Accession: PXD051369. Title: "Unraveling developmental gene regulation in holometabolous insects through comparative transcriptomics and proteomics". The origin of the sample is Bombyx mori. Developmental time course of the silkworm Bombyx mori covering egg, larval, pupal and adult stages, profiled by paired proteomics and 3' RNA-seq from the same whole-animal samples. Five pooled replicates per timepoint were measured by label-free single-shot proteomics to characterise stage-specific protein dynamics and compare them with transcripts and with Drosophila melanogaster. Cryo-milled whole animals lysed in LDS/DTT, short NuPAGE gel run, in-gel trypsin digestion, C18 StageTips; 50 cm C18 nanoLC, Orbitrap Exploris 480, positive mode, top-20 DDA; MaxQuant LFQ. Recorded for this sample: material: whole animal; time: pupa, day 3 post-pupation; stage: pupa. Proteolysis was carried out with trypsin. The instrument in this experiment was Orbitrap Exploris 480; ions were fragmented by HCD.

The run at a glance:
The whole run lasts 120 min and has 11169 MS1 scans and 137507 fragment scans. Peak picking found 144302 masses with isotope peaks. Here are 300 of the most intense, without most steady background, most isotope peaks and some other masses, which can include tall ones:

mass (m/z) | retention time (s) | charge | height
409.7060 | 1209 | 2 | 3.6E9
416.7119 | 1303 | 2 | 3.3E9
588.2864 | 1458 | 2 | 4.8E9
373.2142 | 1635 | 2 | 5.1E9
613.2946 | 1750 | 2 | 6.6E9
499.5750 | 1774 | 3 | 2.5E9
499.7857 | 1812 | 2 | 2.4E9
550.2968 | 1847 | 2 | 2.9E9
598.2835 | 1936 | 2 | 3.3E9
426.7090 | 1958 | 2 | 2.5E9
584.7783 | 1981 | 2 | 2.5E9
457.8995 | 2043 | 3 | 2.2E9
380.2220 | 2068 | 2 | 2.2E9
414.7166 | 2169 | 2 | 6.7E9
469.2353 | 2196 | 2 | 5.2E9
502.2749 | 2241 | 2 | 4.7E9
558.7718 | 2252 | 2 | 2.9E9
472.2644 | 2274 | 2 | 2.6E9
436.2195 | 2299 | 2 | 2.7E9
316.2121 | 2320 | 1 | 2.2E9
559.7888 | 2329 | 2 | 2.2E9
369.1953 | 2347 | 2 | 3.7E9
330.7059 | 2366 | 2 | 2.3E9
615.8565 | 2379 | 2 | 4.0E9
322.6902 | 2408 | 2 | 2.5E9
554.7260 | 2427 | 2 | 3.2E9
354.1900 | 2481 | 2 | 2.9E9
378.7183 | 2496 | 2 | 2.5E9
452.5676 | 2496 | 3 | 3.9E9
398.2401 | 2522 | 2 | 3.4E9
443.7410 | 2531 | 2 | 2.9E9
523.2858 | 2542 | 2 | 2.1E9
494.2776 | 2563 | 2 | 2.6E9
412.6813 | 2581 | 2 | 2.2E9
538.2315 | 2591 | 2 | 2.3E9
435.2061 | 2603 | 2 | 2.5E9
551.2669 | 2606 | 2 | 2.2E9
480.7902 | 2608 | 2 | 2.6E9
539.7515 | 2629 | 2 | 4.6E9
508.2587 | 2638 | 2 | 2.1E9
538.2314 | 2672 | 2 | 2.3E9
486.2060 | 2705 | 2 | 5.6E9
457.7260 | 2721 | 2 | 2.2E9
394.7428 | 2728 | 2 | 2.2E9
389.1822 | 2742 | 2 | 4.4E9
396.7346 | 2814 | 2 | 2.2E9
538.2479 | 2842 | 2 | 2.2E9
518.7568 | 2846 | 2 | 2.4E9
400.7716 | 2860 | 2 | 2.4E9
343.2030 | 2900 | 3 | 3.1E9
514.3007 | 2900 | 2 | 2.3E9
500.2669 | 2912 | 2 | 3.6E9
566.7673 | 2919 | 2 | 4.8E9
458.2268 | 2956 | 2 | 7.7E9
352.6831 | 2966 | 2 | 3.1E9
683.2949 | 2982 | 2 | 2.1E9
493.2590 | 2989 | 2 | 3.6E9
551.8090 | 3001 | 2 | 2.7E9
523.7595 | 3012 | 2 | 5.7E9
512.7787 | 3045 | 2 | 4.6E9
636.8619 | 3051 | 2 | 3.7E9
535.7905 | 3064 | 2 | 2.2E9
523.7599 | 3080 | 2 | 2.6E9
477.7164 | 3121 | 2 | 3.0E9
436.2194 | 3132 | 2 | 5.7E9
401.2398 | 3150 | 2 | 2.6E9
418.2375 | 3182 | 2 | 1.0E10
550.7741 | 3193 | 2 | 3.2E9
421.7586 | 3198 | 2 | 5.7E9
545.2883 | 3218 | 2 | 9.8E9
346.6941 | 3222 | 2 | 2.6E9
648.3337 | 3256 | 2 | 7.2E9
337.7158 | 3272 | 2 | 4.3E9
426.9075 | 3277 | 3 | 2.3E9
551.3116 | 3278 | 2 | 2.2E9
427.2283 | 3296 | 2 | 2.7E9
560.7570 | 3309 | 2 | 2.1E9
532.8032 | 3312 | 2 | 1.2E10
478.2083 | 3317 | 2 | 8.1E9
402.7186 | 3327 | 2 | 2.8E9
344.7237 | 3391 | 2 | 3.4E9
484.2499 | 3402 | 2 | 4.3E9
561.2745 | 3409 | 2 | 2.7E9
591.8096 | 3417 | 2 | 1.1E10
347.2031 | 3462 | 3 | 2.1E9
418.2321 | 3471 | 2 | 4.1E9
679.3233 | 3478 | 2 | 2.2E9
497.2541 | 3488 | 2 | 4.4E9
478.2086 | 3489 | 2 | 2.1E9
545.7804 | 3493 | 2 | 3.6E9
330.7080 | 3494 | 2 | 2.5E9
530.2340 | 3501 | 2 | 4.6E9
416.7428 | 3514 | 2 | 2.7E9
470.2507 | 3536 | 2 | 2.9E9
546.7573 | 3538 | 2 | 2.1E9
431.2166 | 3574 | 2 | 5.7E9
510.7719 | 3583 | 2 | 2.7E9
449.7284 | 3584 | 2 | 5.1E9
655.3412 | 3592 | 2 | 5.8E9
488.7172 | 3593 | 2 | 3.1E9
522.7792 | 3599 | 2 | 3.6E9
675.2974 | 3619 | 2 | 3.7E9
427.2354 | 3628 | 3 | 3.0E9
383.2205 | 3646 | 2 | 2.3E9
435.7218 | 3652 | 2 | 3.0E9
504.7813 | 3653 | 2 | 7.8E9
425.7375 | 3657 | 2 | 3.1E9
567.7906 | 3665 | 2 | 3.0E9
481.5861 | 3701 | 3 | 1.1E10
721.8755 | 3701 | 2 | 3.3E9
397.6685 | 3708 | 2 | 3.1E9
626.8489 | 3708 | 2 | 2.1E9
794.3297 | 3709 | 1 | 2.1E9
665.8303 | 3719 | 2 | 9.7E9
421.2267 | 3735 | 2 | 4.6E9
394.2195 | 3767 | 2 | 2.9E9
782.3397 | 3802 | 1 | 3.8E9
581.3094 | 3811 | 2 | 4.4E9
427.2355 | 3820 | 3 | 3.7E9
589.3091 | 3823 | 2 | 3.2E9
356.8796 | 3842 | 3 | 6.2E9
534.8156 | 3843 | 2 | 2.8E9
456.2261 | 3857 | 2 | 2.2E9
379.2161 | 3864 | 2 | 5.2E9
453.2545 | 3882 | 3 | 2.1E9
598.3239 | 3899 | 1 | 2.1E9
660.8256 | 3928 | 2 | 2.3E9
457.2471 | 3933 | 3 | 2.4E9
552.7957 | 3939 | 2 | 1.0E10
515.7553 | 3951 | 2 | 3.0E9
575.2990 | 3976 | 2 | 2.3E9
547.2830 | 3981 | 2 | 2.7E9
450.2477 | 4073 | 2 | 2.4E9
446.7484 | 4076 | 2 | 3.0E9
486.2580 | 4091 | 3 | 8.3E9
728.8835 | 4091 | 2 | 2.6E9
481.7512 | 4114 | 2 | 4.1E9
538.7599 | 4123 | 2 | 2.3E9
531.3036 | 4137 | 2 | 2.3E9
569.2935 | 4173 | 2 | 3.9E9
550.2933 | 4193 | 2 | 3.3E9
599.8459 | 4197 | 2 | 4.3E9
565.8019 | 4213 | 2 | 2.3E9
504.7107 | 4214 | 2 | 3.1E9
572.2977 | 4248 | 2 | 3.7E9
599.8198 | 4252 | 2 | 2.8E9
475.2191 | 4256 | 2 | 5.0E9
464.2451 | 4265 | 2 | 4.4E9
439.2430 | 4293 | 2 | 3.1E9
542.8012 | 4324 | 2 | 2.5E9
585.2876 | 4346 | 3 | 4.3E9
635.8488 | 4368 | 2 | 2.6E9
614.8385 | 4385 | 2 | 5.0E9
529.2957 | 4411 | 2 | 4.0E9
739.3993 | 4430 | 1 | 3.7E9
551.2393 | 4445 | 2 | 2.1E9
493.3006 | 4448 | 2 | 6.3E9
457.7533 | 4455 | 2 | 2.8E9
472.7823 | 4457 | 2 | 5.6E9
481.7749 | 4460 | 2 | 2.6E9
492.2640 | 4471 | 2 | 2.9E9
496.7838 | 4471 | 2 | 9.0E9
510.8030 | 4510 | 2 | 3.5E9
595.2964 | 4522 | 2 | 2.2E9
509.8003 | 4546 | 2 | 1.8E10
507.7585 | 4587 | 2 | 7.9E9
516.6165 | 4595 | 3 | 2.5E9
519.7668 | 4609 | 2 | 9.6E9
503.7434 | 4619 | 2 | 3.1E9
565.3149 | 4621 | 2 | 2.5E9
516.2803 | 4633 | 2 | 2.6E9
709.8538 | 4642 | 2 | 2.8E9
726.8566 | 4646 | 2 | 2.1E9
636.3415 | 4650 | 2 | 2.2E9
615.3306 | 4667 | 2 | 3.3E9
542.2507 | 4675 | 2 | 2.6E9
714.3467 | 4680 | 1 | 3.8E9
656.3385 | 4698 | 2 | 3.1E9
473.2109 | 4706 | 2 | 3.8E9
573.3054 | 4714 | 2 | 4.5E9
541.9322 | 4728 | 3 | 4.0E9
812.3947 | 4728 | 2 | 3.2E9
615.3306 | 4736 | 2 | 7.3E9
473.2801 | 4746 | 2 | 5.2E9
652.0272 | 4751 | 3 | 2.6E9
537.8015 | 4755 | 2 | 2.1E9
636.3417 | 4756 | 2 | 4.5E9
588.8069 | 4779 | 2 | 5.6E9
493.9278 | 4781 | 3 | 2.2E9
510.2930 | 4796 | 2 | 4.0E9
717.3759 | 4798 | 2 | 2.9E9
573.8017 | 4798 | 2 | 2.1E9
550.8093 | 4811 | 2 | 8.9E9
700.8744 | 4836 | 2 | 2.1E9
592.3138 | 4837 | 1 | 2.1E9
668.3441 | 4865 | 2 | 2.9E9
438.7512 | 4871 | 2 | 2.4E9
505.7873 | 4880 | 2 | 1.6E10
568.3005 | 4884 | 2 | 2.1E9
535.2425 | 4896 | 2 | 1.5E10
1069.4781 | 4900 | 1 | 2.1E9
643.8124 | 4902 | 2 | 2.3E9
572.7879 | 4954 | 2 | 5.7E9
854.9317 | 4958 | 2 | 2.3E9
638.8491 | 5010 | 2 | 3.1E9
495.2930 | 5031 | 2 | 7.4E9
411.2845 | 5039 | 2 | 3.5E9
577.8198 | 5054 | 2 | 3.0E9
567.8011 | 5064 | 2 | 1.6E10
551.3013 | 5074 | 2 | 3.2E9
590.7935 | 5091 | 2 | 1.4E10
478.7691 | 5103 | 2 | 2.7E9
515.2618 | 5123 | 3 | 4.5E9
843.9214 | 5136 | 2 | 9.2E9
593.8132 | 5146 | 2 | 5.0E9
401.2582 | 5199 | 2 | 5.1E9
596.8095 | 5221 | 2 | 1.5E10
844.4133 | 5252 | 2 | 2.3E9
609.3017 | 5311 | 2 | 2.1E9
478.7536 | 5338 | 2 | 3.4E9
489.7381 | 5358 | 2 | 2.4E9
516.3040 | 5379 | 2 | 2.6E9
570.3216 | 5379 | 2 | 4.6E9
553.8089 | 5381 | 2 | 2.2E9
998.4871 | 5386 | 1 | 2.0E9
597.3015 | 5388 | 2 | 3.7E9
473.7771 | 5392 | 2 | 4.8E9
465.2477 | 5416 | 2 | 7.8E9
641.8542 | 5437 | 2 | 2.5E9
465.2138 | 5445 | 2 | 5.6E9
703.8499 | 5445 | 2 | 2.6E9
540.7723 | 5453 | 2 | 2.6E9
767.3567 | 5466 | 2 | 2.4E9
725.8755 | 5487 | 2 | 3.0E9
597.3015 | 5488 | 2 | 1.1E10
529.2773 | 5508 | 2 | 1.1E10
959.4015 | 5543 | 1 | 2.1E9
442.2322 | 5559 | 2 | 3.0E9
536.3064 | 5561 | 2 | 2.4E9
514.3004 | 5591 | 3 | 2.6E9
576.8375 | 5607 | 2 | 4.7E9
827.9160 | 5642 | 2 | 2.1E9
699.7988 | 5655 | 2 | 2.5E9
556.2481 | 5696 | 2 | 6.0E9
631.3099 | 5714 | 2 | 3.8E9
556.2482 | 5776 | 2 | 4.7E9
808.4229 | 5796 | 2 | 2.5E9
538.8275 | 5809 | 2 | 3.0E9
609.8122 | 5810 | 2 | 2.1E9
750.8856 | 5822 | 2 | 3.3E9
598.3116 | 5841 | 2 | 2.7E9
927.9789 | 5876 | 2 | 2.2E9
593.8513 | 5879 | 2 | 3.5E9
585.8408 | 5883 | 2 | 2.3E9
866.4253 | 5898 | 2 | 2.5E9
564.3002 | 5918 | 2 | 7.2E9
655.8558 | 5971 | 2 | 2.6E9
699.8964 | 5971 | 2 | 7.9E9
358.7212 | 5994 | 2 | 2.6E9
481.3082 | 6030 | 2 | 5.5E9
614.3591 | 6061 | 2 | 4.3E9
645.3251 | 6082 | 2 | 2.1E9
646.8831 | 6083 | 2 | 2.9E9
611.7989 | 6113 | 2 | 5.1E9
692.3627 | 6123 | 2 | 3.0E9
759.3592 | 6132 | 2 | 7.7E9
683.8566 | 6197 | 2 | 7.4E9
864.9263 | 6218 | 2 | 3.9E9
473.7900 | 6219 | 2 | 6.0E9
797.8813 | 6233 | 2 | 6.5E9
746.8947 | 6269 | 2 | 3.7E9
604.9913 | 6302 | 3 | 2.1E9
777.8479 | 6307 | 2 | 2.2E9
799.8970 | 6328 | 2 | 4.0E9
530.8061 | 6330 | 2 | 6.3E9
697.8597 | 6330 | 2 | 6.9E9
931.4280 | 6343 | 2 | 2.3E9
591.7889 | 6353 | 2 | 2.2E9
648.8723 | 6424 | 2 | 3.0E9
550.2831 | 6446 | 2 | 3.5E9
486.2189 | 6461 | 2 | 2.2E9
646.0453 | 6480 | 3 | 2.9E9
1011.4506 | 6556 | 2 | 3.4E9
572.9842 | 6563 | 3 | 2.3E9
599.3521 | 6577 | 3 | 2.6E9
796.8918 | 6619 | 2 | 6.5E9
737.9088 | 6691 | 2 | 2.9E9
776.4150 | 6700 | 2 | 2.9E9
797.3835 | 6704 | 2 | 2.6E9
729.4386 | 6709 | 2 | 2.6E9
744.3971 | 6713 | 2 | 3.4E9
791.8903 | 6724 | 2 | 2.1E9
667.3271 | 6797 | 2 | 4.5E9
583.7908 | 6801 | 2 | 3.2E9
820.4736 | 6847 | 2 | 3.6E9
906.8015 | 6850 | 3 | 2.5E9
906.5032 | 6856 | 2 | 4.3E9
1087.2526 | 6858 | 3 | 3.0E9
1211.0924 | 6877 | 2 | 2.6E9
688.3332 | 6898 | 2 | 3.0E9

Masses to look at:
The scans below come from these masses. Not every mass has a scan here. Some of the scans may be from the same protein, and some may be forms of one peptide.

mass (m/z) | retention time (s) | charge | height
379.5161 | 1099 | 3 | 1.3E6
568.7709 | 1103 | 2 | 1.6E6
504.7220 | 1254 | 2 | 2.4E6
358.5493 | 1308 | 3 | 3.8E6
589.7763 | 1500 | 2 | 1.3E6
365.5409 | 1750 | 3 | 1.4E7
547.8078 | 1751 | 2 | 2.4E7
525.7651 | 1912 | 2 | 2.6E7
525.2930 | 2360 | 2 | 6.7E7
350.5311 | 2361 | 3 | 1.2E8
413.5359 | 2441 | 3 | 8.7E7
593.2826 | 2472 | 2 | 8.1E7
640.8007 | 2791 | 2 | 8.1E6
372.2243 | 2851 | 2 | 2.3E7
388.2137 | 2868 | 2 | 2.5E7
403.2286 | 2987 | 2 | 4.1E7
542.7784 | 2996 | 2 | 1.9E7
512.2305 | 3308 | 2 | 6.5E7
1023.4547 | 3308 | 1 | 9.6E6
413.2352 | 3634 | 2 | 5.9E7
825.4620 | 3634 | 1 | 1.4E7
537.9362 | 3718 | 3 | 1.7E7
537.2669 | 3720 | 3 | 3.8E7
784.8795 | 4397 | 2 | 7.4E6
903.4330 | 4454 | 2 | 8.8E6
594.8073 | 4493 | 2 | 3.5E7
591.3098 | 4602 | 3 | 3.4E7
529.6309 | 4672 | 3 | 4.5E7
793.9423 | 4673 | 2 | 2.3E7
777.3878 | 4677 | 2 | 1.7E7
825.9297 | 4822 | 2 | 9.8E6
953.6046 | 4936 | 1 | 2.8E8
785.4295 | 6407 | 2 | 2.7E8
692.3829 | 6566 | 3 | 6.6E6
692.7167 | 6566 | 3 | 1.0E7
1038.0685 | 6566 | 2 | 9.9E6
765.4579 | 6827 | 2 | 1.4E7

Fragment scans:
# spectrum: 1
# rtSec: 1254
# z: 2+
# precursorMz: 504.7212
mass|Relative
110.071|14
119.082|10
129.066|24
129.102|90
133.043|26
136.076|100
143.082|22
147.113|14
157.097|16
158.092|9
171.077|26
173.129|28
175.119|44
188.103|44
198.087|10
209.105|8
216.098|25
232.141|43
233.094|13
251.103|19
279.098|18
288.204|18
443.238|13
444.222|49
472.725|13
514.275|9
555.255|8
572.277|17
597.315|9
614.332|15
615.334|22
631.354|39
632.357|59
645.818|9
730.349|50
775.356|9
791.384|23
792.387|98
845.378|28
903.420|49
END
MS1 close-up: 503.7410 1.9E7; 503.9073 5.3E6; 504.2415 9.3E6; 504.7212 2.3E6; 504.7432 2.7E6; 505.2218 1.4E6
Call: YDGTQPDGR
Assignment confidence: high, 99%
Next best: n/a
Ions assigned: {"y1+": 175.119, "y2+": 232.141, "y4+": 444.222, "y5+": 572.277, "y7+": 730.349, "y8+": 845.378, "b2+": 279.098, "y1-NH3+": 158.092, "y5-NH3+": 555.255, "a2+": 251.103, "Imm-Y": 136.076}

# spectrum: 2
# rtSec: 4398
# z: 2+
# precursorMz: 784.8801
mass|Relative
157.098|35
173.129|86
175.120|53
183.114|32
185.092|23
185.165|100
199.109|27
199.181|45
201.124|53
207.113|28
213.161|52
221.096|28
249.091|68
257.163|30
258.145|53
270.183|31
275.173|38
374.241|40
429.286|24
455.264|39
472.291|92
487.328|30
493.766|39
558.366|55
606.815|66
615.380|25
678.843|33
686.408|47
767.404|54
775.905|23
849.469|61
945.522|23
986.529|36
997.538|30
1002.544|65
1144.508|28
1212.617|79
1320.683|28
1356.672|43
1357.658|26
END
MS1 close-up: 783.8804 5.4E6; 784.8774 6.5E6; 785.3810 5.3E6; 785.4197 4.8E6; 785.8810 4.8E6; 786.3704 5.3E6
Call: M[Oxidation]TGGGFGGC[Carbamidomethyl]AVALVQK
Assignment confidence: fairly high, 90%
Next best: n/a
Ions assigned: {"y2+": 275.173, "y3+": 374.241, "y4+": 487.328, "y5+": 558.366, "y9+": 945.522, "y10+": 1002.544, "y14+": 1320.683, "b2+": 249.091, "y2-H2O+": 257.163, "y2-NH3+": 258.145, "b2-CH4SO+": 185.092, "a2+": 221.096}

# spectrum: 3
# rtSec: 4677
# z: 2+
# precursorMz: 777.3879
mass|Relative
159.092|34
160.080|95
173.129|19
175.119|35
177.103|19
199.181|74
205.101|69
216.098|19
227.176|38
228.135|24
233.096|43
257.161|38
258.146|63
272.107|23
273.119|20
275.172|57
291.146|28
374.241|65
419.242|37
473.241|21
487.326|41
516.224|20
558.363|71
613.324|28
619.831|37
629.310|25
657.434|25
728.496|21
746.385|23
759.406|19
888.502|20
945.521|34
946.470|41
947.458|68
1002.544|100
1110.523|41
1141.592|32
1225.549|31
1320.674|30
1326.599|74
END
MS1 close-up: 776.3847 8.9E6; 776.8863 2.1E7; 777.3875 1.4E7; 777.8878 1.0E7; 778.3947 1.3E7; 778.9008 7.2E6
Call: MTGGGFGGC[Carbamidomethyl]AVALVQK at M+1
Assignment confidence: high, 99%
Next best: n/a
Ions assigned: {"y2+": 275.172, "y3+": 374.241, "y4+": 487.326, "y5+": 558.363, "y6+": 657.434, "y8+": 888.502, "y9+": 945.521, "y10+": 1002.544, "y14+": 1320.674, "b2+": 233.096, "y2-H2O+": 257.161, "y2-NH3+": 258.146, "b3-H2O+": 272.107, "a2+": 205.101, "internal TGG": 216.098, "internal TGGG": 273.119}

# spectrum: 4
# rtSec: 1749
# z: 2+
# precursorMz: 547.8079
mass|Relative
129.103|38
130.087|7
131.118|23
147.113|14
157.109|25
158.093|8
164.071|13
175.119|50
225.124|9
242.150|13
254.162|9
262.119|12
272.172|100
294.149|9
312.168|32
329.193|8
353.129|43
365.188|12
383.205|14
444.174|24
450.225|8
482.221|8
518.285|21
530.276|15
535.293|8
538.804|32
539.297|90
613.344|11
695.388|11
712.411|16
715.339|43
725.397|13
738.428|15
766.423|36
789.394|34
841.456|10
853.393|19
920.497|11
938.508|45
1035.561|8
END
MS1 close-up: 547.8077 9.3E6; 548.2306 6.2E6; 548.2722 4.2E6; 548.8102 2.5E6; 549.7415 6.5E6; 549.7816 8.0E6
Call: RPEVAAAAPGR
Assignment confidence: high, 99%
Next best: n/a
Ions assigned: {"y1+": 175.119, "y3+": 329.193, "y7+": 613.344, "y8+": 712.411, "y9+": 841.456, "y10+": 938.508, "b2+": 254.162, "b3+": 383.205, "b7+": 695.388, "b8+": 766.423, "b10+": 920.497, "y1-H2O+": 157.109, "y1-NH3+": 158.093, "y3-NH3+": 312.168, "a8+": 738.428, "precursor-H2O++": 538.804, "precursor-NH3++": 539.297, "internal VAA": 242.150}

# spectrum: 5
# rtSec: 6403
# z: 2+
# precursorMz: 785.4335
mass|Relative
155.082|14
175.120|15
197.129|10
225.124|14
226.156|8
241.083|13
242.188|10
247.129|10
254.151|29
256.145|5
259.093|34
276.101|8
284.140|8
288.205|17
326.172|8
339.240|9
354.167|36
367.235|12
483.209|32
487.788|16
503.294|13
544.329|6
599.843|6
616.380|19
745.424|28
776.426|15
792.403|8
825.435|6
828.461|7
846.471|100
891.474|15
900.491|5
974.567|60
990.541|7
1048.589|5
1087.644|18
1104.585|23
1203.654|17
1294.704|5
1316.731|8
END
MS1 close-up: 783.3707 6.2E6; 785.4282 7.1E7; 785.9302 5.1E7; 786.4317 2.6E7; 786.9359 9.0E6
Call: [Gln->pyro-Glu]-QLEELKTELTNLR
Assignment confidence: fairly high, 90%
Next best: n/a
Ions assigned: {"y1+": 175.120, "y2+": 288.205, "y4+": 503.294, "y5+": 616.380, "y6+": 745.424, "y7+": 846.471, "y8+": 974.567, "y8++": 487.788, "y9+": 1087.644, "y9++": 544.329, "b2+": 225.124, "b3+": 354.167, "b4+": 483.209, "b7+": 825.435, "y7-H2O+": 828.461, "y10-H2O++": 599.843, "a2+": 197.129, "a3+": 326.172, "precursor-H2O++": 776.426, "internal EE-H2O": 241.083, "internal LK": 242.188, "internal EE": 259.093}

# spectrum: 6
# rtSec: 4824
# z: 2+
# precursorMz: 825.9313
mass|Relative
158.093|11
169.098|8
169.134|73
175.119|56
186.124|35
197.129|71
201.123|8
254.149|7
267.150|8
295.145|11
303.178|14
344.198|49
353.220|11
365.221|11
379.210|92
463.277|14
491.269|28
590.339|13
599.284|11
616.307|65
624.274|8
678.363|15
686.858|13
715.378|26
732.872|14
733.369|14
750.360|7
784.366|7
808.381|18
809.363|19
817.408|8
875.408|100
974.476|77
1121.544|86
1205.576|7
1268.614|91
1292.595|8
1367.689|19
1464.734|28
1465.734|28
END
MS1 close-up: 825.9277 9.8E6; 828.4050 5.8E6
Call: GKPVFFVC[Carbamidomethyl]VPSEGAR at M+1
Assignment confidence: high, 99%
Next best: n/a
Ions assigned: {"y1+": 175.119, "y3+": 303.178, "y6+": 616.307, "y7+": 715.378, "y8+": 875.408, "y9+": 974.476, "y10+": 1121.544, "y11+": 1268.614, "y12+": 1367.689, "y13+": 1464.734, "y13++": 732.872, "b2+": 186.124, "y1-NH3+": 158.093, "y6-NH3+": 599.284, "b2-NH3+": 169.098, "b4-NH3+": 365.221, "internal PV-CO": 169.134, "internal PV": 197.129, "internal FF-CO": 267.150, "internal FF": 295.145, "internal PVF": 344.198, "internal PVFF": 491.269, "internal PVFFV": 590.339, "y13++ M+1": 733.369, "y13+ M+1": 1465.734}

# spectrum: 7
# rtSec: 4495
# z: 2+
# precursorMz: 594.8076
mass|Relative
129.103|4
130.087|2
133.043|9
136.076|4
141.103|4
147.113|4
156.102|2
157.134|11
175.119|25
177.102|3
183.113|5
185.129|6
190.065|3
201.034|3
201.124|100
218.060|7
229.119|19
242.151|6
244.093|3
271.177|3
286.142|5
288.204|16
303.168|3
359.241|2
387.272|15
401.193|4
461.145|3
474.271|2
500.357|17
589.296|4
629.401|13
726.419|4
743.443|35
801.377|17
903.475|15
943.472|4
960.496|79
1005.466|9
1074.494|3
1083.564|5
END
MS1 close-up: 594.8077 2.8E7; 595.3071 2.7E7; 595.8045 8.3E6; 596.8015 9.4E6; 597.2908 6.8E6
Call: DLGC[Carbamidomethyl]NELVIR
Assignment confidence: high, 99%
Next best: n/a
Ions assigned: {"y1+": 175.119, "y2+": 288.204, "y3+": 387.272, "y4+": 500.357, "y5+": 629.401, "y6+": 743.443, "y7+": 903.475, "y8+": 960.496, "b2+": 229.119, "b3+": 286.142, "y2-NH3+": 271.177, "y6-NH3+": 726.419, "y8-NH3+": 943.472, "a2+": 201.124, "internal GC[Carbamidomethyl]-CO": 190.065, "internal GC[Carbamidomethyl]": 218.060, "internal NE": 244.093, "internal GC[Carbamidomethyl]NE": 461.145, "Imm-C(cam)": 133.043}
Probably co-isolated: AIGFPDDDAIR/2 at m/z 595.30, with b2+ 185.129, b3+ 242.151, y3+ 359.241, y4+ 474.271, y5+ 589.296, y7+ 801.377, y9+ 1005.466

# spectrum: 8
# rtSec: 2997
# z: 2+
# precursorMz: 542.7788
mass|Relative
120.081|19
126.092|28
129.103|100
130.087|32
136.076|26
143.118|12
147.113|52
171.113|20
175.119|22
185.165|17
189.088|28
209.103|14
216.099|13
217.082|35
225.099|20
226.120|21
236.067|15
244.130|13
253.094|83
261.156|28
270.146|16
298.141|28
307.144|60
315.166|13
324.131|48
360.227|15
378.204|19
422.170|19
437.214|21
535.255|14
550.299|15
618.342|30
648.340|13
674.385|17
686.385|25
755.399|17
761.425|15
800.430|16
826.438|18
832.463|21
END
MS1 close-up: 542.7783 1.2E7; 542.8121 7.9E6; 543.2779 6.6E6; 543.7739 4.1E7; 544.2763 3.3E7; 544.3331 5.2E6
Call: DHALLIDC[Carbamidomethyl]K
Assignment confidence: high, 99%
Next best: n/a
Ions assigned: {"y1+": 147.113, "y2+": 307.144, "y3+": 422.170, "y4+": 535.255, "y5+": 648.340, "y6+": 761.425, "y7+": 832.463, "b2+": 253.094, "b3+": 324.131, "b4+": 437.214, "b5+": 550.299, "y1-H2O+": 129.103, "y1-NH3+": 130.087, "a2+": 225.099}

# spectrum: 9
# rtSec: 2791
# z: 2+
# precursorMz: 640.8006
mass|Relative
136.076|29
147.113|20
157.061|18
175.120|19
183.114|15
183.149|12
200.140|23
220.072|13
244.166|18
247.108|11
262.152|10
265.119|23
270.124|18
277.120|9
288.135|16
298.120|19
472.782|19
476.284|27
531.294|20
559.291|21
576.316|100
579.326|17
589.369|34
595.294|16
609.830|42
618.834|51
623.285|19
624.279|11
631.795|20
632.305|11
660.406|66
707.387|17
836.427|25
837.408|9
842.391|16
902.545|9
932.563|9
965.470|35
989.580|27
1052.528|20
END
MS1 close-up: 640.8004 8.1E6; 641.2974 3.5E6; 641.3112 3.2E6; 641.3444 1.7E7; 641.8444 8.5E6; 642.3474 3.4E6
Call: EWEEQFREK
Assignment confidence: fairly high, 95%
Next best: n/a
Ions assigned: {"y1+": 147.113, "y4+": 579.326, "y5+": 707.387, "y6+": 836.427, "y7+": 965.470, "b2-H2O+": 298.120, "a2+": 288.135, "precursor-H2O++": 631.795}

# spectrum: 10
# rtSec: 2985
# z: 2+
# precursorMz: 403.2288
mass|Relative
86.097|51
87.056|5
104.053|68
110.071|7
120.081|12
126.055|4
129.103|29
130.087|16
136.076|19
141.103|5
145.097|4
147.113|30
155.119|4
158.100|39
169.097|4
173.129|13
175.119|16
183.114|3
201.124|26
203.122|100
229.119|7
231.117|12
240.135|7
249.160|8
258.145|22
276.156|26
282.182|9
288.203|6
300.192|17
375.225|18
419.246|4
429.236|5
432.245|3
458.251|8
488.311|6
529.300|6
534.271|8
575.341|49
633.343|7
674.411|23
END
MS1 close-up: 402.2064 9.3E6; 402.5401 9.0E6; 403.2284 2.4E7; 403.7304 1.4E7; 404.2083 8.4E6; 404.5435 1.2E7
Call: MVSLVEK
Assignment confidence: high, 98%
Next best: n/a
Ions assigned: {"y1+": 147.113, "y2+": 276.156, "y3+": 375.225, "y4+": 488.311, "y5+": 575.341, "y6+": 674.411, "b2+": 231.117, "y1-H2O+": 129.103, "y1-NH3+": 130.087, "y2-H2O+": 258.145, "a2+": 203.122, "internal SL-CO": 173.129, "internal SL-H2O": 183.114, "internal SL": 201.124, "internal VE": 229.119, "internal VSL-H2O": 282.182, "internal VSL": 300.192, "internal SLVE": 429.236, "Imm-L/I": 86.097, "Imm-M": 104.053}

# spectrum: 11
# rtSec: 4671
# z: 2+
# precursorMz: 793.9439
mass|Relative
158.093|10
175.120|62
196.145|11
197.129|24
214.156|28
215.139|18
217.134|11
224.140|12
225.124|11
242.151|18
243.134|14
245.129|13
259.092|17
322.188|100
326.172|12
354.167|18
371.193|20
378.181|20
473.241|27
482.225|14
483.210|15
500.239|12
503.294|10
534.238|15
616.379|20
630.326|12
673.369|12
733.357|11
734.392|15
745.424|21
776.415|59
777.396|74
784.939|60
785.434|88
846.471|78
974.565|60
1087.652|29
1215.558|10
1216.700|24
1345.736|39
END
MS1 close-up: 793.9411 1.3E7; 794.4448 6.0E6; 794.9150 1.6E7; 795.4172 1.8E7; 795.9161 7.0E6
Against scan 5, the neutral mass is about 17.02 Da heavier. The peaks in common include that scan's y1+, y4+, y5+, y6+, y7+, y8+ and y9+. Shifted by that mass: scan 5's b2+ to 242.151, b3+ to 371.193, b4+ to 500.239.
Call: QLEELKTELTNLR
Assignment confidence: high, 99%
Next best: n/a
Ions assigned: {"y1+": 175.120, "y4+": 503.294, "y5+": 616.379, "y6+": 745.424, "y7+": 846.471, "y8+": 974.565, "y9+": 1087.652, "y10+": 1216.700, "y11+": 1345.736, "y11++": 673.369, "b2+": 242.151, "b3+": 371.193, "b4+": 500.239, "y1-NH3+": 158.093, "b2-H2O+": 224.140, "b2-NH3+": 225.124, "b3-NH3+": 354.167, "b4-H2O+": 482.225, "b4-NH3+": 483.210, "a2+": 214.156, "precursor-H2O++": 784.939, "precursor-NH3++": 785.434, "internal LT-H2O": 197.129, "internal LT": 215.139, "internal LE": 243.134, "internal EE": 259.092}

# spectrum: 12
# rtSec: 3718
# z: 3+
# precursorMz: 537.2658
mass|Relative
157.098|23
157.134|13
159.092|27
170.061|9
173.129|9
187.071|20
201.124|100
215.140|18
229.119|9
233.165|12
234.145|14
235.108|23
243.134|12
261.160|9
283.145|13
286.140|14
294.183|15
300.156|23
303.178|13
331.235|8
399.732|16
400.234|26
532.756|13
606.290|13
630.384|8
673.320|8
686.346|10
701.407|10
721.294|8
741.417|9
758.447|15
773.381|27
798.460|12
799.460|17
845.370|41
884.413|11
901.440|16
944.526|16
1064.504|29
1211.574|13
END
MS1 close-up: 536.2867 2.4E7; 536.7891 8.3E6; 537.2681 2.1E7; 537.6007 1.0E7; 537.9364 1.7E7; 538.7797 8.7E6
Call: VGELFYQSHDSLSK
Assignment confidence: high, 99%
Next best: n/a
Ions assigned: {"y2+": 234.145, "y6+": 686.346, "y7+": 773.381, "y8+": 901.440, "y9+": 1064.504, "y9++": 532.756, "y10+": 1211.574, "y10++": 606.290, "b2+": 157.098, "b3+": 286.140, "y8-NH3+": 884.413, "internal GEL": 300.156}
Probably co-isolated: KWQALDALK/2 at m/z 536.81, with y3+ 331.235, y6+ 630.384, y7+ 758.447, y8+ 944.526

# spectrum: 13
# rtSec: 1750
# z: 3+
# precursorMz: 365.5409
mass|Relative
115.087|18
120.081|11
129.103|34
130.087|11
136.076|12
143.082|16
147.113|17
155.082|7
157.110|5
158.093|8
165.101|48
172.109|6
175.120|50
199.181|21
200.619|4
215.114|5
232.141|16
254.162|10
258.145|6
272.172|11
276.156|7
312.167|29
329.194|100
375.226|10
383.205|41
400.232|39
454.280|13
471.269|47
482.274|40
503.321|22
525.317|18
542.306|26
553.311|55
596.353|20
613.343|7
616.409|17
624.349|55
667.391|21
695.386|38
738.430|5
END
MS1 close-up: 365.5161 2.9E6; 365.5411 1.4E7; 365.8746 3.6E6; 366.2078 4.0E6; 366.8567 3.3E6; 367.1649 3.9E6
The same neutral mass as scan 4, in a different charge state and at about the same time. The peaks in common include scan 4's b2+, b3+, b7+, y1+, y3+ and y7+.
Call: RPEVAAAAPGR
Assignment confidence: high, 99%
Next best: n/a
Ions assigned: {"y1+": 175.120, "y2+": 232.141, "y3+": 329.194, "y3++": 165.101, "y4+": 400.232, "y4++": 200.619, "y5+": 471.269, "y6+": 542.306, "y7+": 613.343, "b2+": 254.162, "b3+": 383.205, "b4+": 482.274, "b5+": 553.311, "b6+": 624.349, "b7+": 695.386, "y1-H2O+": 157.110, "y1-NH3+": 158.093, "y2-NH3+": 215.114, "y3-NH3+": 312.167, "a4+": 454.280, "a5+": 525.317, "a6+": 596.353, "a7+": 667.391, "internal AA-CO": 115.087, "internal AA": 143.082, "internal PG": 155.082}

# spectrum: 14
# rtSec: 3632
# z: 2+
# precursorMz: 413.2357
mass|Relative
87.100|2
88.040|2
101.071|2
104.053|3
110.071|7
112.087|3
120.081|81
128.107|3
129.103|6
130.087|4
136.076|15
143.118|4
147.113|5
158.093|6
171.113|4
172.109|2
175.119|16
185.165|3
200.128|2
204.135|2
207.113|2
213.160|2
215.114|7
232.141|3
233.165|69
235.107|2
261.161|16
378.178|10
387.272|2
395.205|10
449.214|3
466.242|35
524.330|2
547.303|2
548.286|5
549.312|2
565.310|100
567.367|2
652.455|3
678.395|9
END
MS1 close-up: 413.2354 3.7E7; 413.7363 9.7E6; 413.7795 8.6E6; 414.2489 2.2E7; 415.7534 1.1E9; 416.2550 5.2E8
Call: FIVAYGR
Assignment confidence: high, 99%
Next best: n/a
Ions assigned: {"y1+": 175.119, "y2+": 232.141, "y3+": 395.205, "y4+": 466.242, "y5+": 565.310, "y6+": 678.395, "b2+": 261.161, "y1-NH3+": 158.093, "y2-NH3+": 215.114, "y3-NH3+": 378.178, "y4-NH3+": 449.214, "y5-NH3+": 548.286, "a2+": 233.165, "internal VA-CO": 143.118, "internal VA": 171.113, "internal IV-CO": 185.165, "internal AY-CO": 207.113, "internal IV": 213.160, "internal AY": 235.107, "Imm-R-NH3": 112.087, "Imm-F": 120.081, "Imm-Y": 136.076}

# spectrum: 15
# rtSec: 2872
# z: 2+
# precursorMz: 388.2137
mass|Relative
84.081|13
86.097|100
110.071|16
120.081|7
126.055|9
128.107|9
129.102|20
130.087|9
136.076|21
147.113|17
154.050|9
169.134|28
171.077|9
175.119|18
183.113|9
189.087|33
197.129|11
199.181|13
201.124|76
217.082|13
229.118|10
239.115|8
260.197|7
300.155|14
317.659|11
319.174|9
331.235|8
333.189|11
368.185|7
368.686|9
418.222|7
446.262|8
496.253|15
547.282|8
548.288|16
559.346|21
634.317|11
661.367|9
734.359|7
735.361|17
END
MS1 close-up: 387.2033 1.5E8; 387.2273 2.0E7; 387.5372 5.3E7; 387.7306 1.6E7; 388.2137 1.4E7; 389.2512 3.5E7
Call: SELDALK
Assignment confidence: fairly high, 90%
Next best: n/a
Ions assigned: {"y1+": 147.113, "y2+": 260.197, "y3+": 331.235, "y4+": 446.262, "y5+": 559.346, "b2+": 217.082, "y1-H2O+": 129.102, "y1-NH3+": 130.087, "a2+": 189.087, "internal LDA": 300.155, "Imm-K-NH3": 84.081, "Imm-L/I": 86.097}

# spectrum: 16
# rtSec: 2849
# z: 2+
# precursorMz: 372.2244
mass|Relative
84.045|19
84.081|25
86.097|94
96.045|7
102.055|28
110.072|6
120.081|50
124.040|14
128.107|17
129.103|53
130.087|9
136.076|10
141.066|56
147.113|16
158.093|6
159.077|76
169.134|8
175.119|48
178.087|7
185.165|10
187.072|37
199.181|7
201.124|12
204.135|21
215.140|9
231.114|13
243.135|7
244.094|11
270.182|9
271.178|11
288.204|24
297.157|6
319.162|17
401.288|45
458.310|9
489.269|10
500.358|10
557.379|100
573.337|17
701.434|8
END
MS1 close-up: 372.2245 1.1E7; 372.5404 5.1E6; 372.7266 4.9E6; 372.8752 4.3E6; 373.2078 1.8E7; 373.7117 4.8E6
Call: GEGVLLR
Assignment confidence: fairly high, 85%
Next best: n/a
Ions assigned: {"y1+": 175.119, "y2+": 288.204, "y3+": 401.288, "y4+": 500.358, "y5+": 557.379, "b2+": 187.072, "b3+": 244.094, "y1-NH3+": 158.093, "y2-NH3+": 271.178, "a2+": 159.077, "internal GVL": 270.182, "Imm-E-H2O": 84.045, "Imm-L/I": 86.097, "Imm-E": 102.055}

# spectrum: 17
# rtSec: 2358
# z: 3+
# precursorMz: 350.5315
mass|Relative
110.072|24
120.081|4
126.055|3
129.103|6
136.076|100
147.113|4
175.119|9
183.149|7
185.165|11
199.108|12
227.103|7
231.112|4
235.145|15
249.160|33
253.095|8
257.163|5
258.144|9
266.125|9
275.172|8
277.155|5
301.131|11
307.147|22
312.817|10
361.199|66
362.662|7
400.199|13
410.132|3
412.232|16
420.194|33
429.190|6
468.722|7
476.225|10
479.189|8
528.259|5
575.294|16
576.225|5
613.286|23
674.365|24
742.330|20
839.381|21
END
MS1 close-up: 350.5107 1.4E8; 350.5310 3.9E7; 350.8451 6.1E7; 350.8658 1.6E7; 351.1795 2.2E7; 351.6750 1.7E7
Call: VYIVYHQK
Assignment confidence: high, 99%
Next best: n/a
Ions assigned: {"y1+": 147.113, "y2+": 275.172, "y3+": 412.232, "y4+": 575.294, "y5+": 674.365, "y1-H2O+": 129.103, "y2-H2O+": 257.163, "y2-NH3+": 258.144, "a2+": 235.145, "internal VYH": 400.199, "internal YHQ": 429.190, "internal VYHQ": 528.259, "Imm-H": 110.072, "Imm-Y": 136.076}
Probably co-isolated: LPPEHDWR/3 at m/z 350.51, with y1+ 175.119, y2+ 361.199, y3+ 476.225, y4+ 613.286, y5+ 742.330, y6+ 839.381

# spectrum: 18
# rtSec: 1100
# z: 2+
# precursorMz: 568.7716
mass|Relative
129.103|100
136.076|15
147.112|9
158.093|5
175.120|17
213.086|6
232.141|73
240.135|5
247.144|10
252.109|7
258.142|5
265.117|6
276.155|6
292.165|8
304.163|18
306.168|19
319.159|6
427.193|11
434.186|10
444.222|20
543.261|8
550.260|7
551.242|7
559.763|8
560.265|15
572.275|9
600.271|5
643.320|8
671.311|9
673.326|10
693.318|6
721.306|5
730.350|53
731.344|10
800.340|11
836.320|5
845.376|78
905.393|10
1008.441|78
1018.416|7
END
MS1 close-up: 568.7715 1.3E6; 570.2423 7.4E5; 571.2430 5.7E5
Relative to scan 1, the neutral mass is about 128.10 Da heavier. Recurring here: that scan's y1+, y2+, y4+, y5+, y7+ and y8+.
Call: KYDGTQPDGR
Assignment confidence: high, 99%
Next best: n/a
Ions assigned: {"y1+": 175.120, "y2+": 232.141, "y4+": 444.222, "y5+": 572.275, "y6+": 673.326, "y7+": 730.350, "y8+": 845.376, "y9+": 1008.441, "b2+": 292.165, "b6+": 693.318, "b8+": 905.393, "y1-NH3+": 158.093, "y4-NH3+": 427.193, "precursor-H2O++": 559.763, "precursor-NH3++": 560.265, "internal PD": 213.086, "Imm-Y": 136.076}
Probably co-isolated: GREEQAEADGTEDGDK/3 at m/z 569.58, with y1+ 147.112, y3+ 319.159, y4+ 434.186, b5+ 600.271, b6+ 671.311, y7+ 721.306

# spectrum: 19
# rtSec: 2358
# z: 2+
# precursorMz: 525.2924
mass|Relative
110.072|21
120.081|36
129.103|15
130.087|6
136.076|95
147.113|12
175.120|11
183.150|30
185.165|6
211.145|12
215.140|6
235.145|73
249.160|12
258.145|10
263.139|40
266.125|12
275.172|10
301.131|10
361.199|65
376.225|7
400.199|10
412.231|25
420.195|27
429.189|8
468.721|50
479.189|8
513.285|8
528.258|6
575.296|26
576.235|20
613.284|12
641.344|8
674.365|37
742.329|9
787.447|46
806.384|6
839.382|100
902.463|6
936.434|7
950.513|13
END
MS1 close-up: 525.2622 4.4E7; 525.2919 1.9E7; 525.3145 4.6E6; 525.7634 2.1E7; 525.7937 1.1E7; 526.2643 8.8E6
Same neutral mass as scan 17, at another charge and at about the same time. Recurring here: that scan's y1+, y2+, y3+, y4+ and y5+.
Call: VYIVYHQK
Assignment confidence: high, 99%
Next best: n/a
Ions assigned: {"y1+": 147.113, "y2+": 275.172, "y3+": 412.231, "y4+": 575.296, "y5+": 674.365, "y6+": 787.447, "y7+": 950.513, "b2+": 263.139, "b3+": 376.225, "y1-H2O+": 129.103, "y1-NH3+": 130.087, "y2-NH3+": 258.145, "a2+": 235.145, "internal HQ": 266.125, "internal YH": 301.131, "internal VYH": 400.199, "internal YHQ": 429.189, "internal IVYH": 513.285, "internal VYHQ": 528.258, "Imm-H": 110.072, "Imm-Y": 136.076}

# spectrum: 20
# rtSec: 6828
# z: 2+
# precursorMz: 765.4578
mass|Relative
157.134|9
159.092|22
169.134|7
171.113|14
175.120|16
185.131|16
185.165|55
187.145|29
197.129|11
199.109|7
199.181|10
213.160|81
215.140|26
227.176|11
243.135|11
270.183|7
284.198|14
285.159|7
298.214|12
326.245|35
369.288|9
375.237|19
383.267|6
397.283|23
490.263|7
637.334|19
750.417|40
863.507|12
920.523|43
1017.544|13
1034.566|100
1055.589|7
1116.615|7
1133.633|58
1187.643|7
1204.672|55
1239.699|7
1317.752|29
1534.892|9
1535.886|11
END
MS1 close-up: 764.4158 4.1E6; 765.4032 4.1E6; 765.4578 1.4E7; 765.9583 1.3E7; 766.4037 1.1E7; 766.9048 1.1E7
Call: VLLAVNGIIFDVTR
Assignment confidence: high, 99%
Next best: n/a
Ions assigned: {"y1+": 175.120, "y3+": 375.237, "y4+": 490.263, "y5+": 637.334, "y6+": 750.417, "y7+": 863.507, "y8+": 920.523, "y9+": 1034.566, "y10+": 1133.633, "y11+": 1204.672, "y12+": 1317.752, "b2+": 213.160, "b3+": 326.245, "b4+": 397.283, "y9-NH3+": 1017.544, "y10-NH3+": 1116.615, "y11-NH3+": 1187.643, "a2+": 185.165, "a4+": 369.288, "internal LA-CO": 157.134, "internal AV": 171.113, "internal LA": 185.131, "internal LL-CO": 199.181, "internal LL": 227.176, "internal LAV": 284.198, "internal AVN": 285.159, "internal LLA": 298.214}

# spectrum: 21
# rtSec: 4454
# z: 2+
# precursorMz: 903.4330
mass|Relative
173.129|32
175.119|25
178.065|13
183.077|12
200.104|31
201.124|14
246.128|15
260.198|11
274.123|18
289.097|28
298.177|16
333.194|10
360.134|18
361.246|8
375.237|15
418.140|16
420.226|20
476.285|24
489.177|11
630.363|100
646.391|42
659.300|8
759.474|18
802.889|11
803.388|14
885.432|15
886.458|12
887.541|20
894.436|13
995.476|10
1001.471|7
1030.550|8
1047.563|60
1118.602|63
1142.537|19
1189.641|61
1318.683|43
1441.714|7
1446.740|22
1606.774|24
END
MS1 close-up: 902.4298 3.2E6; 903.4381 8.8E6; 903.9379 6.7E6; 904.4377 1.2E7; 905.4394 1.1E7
Call: AQC[Carbamidomethyl]QEAAC[Carbamidomethyl]QLGLTSLR
Assignment confidence: high, 99%
Next best: n/a
Ions assigned: {"y1+": 175.119, "y3+": 375.237, "y4+": 476.285, "y6+": 646.391, "y7+": 759.474, "y8+": 887.541, "y9+": 1047.563, "y10+": 1118.602, "y11+": 1189.641, "y12+": 1318.683, "y13+": 1446.740, "y14+": 1606.774, "b2+": 200.104, "b3+": 360.134, "b2-NH3+": 183.077, "precursor-H2O++": 894.436, "internal SL-CO": 173.129, "internal SL": 201.124, "internal QC[Carbamidomethyl]": 289.097, "internal C[Carbamidomethyl]QE": 418.140, "internal C[Carbamidomethyl]QEA": 489.177}

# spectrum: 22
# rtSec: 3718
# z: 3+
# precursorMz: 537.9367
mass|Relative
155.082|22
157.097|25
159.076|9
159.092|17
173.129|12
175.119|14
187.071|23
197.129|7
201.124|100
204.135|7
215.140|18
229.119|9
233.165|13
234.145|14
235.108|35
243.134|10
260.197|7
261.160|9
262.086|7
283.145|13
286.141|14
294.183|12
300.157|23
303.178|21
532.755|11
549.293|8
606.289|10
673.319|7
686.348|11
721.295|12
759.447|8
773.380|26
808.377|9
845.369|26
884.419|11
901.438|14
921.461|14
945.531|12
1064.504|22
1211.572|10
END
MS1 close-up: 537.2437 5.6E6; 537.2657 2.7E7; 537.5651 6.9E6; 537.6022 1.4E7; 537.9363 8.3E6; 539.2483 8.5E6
Call: VGELFYQSHDSLSK at M+2
Assignment confidence: high, 99%
Next best: n/a
Ions assigned: {"y2+": 234.145, "y5+": 549.293, "y6+": 686.348, "y7+": 773.380, "y8+": 901.438, "y9+": 1064.504, "y9++": 532.755, "y10+": 1211.572, "y10++": 606.289, "b2+": 157.097, "b3+": 286.141, "y8-NH3+": 884.419, "internal GEL": 300.157}

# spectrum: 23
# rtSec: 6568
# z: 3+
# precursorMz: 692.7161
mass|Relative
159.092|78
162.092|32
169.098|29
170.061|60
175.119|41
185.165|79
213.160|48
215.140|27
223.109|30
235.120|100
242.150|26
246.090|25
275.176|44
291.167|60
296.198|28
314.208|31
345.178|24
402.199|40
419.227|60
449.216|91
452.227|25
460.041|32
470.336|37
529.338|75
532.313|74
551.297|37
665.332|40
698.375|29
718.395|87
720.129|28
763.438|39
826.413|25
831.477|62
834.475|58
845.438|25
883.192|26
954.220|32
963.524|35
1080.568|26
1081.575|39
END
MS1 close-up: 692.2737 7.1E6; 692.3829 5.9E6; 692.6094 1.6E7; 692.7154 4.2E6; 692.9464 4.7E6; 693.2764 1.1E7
Call: VITVLASGEELEASFPATIK at M+1
Assignment confidence: fairly high, 90%
Next best: n/a
Ions assigned: {"y5+": 529.338, "y7+": 763.438, "y8+": 834.475, "y9+": 963.524, "b2+": 213.160, "b3+": 314.208, "b3-H2O+": 296.198, "a2+": 185.165}

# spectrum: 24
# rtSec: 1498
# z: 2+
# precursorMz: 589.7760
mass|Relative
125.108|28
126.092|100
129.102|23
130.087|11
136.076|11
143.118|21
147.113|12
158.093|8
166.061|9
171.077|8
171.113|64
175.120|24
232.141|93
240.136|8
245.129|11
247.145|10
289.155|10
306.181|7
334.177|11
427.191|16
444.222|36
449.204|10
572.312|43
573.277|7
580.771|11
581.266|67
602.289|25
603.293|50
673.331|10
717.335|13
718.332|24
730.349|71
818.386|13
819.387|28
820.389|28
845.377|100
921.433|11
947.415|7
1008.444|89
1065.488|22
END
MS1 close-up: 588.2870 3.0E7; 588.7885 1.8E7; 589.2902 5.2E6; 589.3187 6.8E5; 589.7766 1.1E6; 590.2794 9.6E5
Compared with scan 18, the neutral mass is about 42.01 Da heavier. Recurring here: scan 18's y1+, y2+, y4+, y6+, y7+, y8+ and y9+. Moved by the same mass: scan 18's b2+ to 334.177, b8+ to 947.415.
Call: [Acetyl]-KYDGTQPDGR
Assignment confidence: fairly high, 90%
Next best: n/a
Ions assigned: {"y1+": 175.120, "y2+": 232.141, "y4+": 444.222, "y6+": 673.331, "y7+": 730.349, "y8+": 845.377, "y9+": 1008.444, "b1+": 171.113, "b2+": 334.177, "b3+": 449.204, "b8+": 947.415, "y1-NH3+": 158.093, "y4-NH3+": 427.191, "a1+": 143.118, "a2+": 306.181, "precursor-H2O++": 580.771, "precursor-NH3++": 581.266, "Imm-Y": 136.076}

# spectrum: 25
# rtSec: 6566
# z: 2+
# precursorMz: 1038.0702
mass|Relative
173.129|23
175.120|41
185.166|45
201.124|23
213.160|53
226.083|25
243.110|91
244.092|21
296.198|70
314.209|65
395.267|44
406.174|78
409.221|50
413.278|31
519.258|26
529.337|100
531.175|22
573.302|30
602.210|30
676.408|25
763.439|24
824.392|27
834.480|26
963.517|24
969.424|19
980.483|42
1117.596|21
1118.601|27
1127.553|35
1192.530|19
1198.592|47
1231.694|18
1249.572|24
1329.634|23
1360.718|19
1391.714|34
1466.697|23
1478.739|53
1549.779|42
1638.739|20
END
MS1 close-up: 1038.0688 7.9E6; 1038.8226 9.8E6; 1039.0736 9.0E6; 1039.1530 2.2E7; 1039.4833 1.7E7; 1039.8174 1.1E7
Call: VITVLASGEELEASFPATIK
Assignment confidence: high, 99%
Next best: n/a
Ions assigned: {"y5+": 529.337, "y6+": 676.408, "y7+": 763.439, "y8+": 834.480, "y9+": 963.517, "y13+": 1391.714, "y14+": 1478.739, "y15+": 1549.779, "b2+": 213.160, "b3+": 314.209, "b4+": 413.278, "b3-H2O+": 296.198, "b4-H2O+": 395.267, "a2+": 185.166, "internal TV-CO": 173.129, "internal TV": 201.124}

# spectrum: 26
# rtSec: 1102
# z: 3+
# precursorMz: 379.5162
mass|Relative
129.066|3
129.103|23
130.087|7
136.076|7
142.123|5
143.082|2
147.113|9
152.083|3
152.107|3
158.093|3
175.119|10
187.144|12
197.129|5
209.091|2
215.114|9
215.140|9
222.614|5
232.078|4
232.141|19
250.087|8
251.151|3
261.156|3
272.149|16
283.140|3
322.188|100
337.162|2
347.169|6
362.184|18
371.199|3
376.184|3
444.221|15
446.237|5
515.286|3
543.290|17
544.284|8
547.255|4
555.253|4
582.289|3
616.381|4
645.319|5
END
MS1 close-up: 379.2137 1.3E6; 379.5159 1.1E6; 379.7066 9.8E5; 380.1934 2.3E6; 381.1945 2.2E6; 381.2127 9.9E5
Same neutral mass as scan 18, in a different charge state and at about the same time. Shared peaks include that scan's y1+, y2+ and y4+.
Call: KYDGTQPDGR
Assignment confidence: high, 99%
Next best: n/a
Ions assigned: {"y1+": 175.119, "y2+": 232.141, "y3+": 347.169, "y4+": 444.221, "y4++": 222.614, "y1-NH3+": 158.093, "y2-NH3+": 215.114, "y5-NH3+": 555.253, "b5-H2O+": 547.255, "Imm-Y": 136.076}

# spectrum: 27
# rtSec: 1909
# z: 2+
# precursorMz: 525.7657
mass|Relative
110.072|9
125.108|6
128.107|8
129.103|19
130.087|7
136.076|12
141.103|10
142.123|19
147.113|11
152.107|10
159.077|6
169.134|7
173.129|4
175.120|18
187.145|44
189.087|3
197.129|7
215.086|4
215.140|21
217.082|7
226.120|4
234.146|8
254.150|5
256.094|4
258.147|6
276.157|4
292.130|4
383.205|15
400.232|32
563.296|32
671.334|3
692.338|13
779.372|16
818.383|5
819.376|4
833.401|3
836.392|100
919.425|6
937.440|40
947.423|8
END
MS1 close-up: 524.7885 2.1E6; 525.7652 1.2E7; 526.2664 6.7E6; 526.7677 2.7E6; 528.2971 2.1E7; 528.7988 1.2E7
Call: LTGSEYPQR
Assignment confidence: high, 99%
Next best: n/a
Ions assigned: {"y1+": 175.120, "y3+": 400.232, "y4+": 563.296, "y5+": 692.338, "y6+": 779.372, "y7+": 836.392, "y8+": 937.440, "b2+": 215.140, "y3-NH3+": 383.205, "y7-H2O+": 818.383, "y8-H2O+": 919.425, "b2-H2O+": 197.129, "b3-H2O+": 254.150, "a2+": 187.145, "internal TG": 159.077, "internal SE-CO": 189.087, "internal SE": 217.082, "internal PQ": 226.120, "Imm-Y": 136.076}

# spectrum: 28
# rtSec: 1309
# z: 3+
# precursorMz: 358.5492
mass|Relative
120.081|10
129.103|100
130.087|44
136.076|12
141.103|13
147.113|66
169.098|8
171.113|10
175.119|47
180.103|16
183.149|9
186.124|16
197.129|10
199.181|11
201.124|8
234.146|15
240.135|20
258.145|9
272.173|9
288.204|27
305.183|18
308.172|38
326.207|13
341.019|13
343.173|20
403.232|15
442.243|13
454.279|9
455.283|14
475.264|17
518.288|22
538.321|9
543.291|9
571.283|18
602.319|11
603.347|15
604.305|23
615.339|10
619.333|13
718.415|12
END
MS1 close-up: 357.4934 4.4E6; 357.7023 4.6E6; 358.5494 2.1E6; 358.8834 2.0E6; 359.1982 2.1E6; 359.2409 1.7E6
Call: VAK[Carbamidomethyl]VTGGVASK
Assignment confidence: medium, 65%
Next best: [Carbamidomethyl]-VAKVTGGVASK - very low, 10%
The site of the modification is ambiguous.
Ions assigned, taking the likeliest candidate: {"y1+": 147.113, "y2+": 234.146, "y3+": 305.183, "y8+": 718.415, "b2+": 171.113, "y1-H2O+": 129.103, "y1-NH3+": 130.087, "y7-NH3+": 602.319, "internal VTG-H2O": 240.135, "internal VTG": 258.145}

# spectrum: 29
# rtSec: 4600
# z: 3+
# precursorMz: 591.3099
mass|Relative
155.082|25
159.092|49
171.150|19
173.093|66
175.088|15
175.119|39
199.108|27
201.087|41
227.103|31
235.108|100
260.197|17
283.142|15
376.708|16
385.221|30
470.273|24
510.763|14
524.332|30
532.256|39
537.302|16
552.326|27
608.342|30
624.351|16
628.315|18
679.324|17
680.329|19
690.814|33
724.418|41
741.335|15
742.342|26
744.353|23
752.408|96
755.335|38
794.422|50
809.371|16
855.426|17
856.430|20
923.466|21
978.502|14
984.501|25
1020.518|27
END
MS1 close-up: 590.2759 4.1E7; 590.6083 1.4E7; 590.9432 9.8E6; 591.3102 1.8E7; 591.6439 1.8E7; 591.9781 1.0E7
Call: AELRPGQPEWANYIK
Assignment confidence: high, 99%
Next best: n/a
Ions assigned: {"y2+": 260.197, "y4+": 537.302, "y5+": 608.342, "y6+": 794.422, "y7+": 923.466, "y8+": 1020.518, "y8++": 510.763, "b2+": 201.087, "b4+": 470.273, "b6+": 624.351, "b7+": 752.408, "b7++": 376.708, "b9+": 978.502, "a2+": 173.093, "internal PG": 155.082, "internal PE-CO": 199.108, "internal PE": 227.103, "internal PGQ": 283.142, "Imm-W": 159.092}

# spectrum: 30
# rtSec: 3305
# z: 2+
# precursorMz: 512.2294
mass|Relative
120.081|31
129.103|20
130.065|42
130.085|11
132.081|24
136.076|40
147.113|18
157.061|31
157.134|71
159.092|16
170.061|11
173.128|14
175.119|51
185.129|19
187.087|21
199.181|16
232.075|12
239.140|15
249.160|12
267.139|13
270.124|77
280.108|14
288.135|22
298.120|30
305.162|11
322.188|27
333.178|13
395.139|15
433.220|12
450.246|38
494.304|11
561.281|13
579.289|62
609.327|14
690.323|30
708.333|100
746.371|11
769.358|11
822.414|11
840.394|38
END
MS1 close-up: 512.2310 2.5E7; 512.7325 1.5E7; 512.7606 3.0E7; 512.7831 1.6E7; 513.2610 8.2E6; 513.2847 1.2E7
Compared with scan 9, the neutral mass is about 257.14 Da lighter. Shifted by that mass: scan 9's y4+ to 322.188 (y2+ here), y5+ to 450.246 (y3+ here), y6+ to 579.289 (y4+ here), y7+ to 708.333 (y5+ here).
Call: EWEEQFR
Assignment confidence: high, 98%
Next best: n/a
Ions assigned: {"y1+": 175.119, "y2+": 322.188, "y3+": 450.246, "y4+": 579.289, "y5+": 708.333, "y2-NH3+": 305.162, "y3-NH3+": 433.220, "y4-H2O+": 561.281, "y5-H2O+": 690.323, "b2-H2O+": 298.120, "a2+": 288.135, "Imm-F": 120.081, "Imm-W": 159.092}
Probably co-isolated: AIAC[Carbamidomethyl]YLADK/2 at m/z 512.76, with y1+ 147.113, b2+ 185.129, y3+ 333.178, y5+ 609.327, y6+ 769.358, y7+ 840.394

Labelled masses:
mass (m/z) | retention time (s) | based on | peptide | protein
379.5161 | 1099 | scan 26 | KYDGTQPDGR | Cytochrome b5 heme-binding domain-containing protein (A0A8R2R2Y2)
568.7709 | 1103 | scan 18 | KYDGTQPDGR | Cytochrome b5 heme-binding domain-containing protein (A0A8R2R2Y2)
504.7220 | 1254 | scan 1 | YDGTQPDGR | Cytochrome b5 heme-binding domain-containing protein (A0A8R2R2Y2)
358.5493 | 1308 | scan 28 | VAK[Carbamidomethyl]VTGGVASK (uncertain) | RpL35, if the peptide is right
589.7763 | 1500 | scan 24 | [Acetyl]-KYDGTQPDGR | Cytochrome b5 heme-binding domain-containing protein (A0A8R2R2Y2)
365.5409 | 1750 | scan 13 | RPEVAAAAPGR | Galactokinase (A0A8R2C679)
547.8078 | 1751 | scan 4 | RPEVAAAAPGR | Galactokinase (A0A8R2C679)
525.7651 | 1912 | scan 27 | LTGSEYPQR | Galactokinase (A0A8R2C679)
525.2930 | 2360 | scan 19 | VYIVYHQK | RpL35
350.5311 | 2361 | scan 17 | VYIVYHQK | RpL35
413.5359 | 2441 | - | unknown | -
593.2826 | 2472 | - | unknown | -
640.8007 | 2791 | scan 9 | EWEEQFREK | Cytochrome b5 heme-binding domain-containing protein (A0A8R2R2Y2)
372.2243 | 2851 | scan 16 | GEGVLLR | Galactokinase (A0A8R2C679)
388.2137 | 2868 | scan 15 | SELDALK | Galactokinase (A0A8R2C679)
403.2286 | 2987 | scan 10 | MVSLVEK | Galactokinase (A0A8R2C679)
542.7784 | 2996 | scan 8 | DHALLIDC[Carbamidomethyl]K | Galactokinase (A0A8R2C679)
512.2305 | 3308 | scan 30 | EWEEQFR | Cytochrome b5 heme-binding domain-containing protein (A0A8R2R2Y2)
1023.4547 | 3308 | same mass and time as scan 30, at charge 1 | EWEEQFR | Cytochrome b5 heme-binding domain-containing protein (A0A8R2R2Y2)
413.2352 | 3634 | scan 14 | FIVAYGR | Galactokinase (A0A8R2C679)
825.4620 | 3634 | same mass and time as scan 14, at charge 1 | FIVAYGR | Galactokinase (A0A8R2C679)
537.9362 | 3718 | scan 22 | VGELFYQSHDSLSK at M+2 | Galactokinase (A0A8R2C679)
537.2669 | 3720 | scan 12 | VGELFYQSHDSLSK | Galactokinase (A0A8R2C679)
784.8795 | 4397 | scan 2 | M[Oxidation]TGGGFGGC[Carbamidomethyl]AVALVQK | Galactokinase (A0A8R2C679)
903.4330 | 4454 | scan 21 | AQC[Carbamidomethyl]QEAAC[Carbamidomethyl]QLGLTSLR | Galactokinase (A0A8R2C679)
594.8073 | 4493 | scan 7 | DLGC[Carbamidomethyl]NELVIR | Galactokinase (A0A8R2C679)
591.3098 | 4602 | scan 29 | AELRPGQPEWANYIK | Galactokinase (A0A8R2C679)
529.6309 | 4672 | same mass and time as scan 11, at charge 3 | QLEELKTELTNLR | RpL35
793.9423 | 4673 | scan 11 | QLEELKTELTNLR | RpL35
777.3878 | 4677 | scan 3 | MTGGGFGGC[Carbamidomethyl]AVALVQK at M+1 | Galactokinase (A0A8R2C679)
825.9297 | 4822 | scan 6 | GKPVFFVC[Carbamidomethyl]VPSEGAR at M+1 | Galactokinase (A0A8R2C679)
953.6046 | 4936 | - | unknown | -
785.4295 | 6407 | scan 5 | [Gln->pyro-Glu]-QLEELKTELTNLR | RpL35
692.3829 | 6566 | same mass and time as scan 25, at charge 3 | VITVLASGEELEASFPATIK | Galactokinase (A0A8R2C679)
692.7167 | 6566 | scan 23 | VITVLASGEELEASFPATIK at M+1 | Galactokinase (A0A8R2C679)
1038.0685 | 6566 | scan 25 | VITVLASGEELEASFPATIK | Galactokinase (A0A8R2C679)
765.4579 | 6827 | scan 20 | VLLAVNGIIFDVTR | Cytochrome b5 heme-binding domain-containing protein (A0A8R2R2Y2)

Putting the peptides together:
- Scans 1, 9, 18, 20, 24, 26 and 30: 5 peptides of Cytochrome b5 heme-binding domain-containing protein (A0A8R2R2Y2). These scans cover residues 65-88 and 140-148 of its 176 residues.
- Scans 2, 3, 4, 6, 7, 8, 10, 12, 13, 14, 15, 16, 21, 22, 23, 25, 27 and 29: 14 peptides of Galactokinase (A0A8R2C679). These scans cover residues 12-18, 24-41, 79-113, 161-167, 197-205, 232-240, 242-257, 269-278, 305-318, 345-367 and 376-390 of its 396 residues.
- Scans 5, 11, 17 and 19: 2 peptides of Large ribosomal subunit protein uL29 (RpL35, Q5UAQ4). These scans cover residues 20-32 and 57-64 of its 123 residues. Scan 28 may belong here too.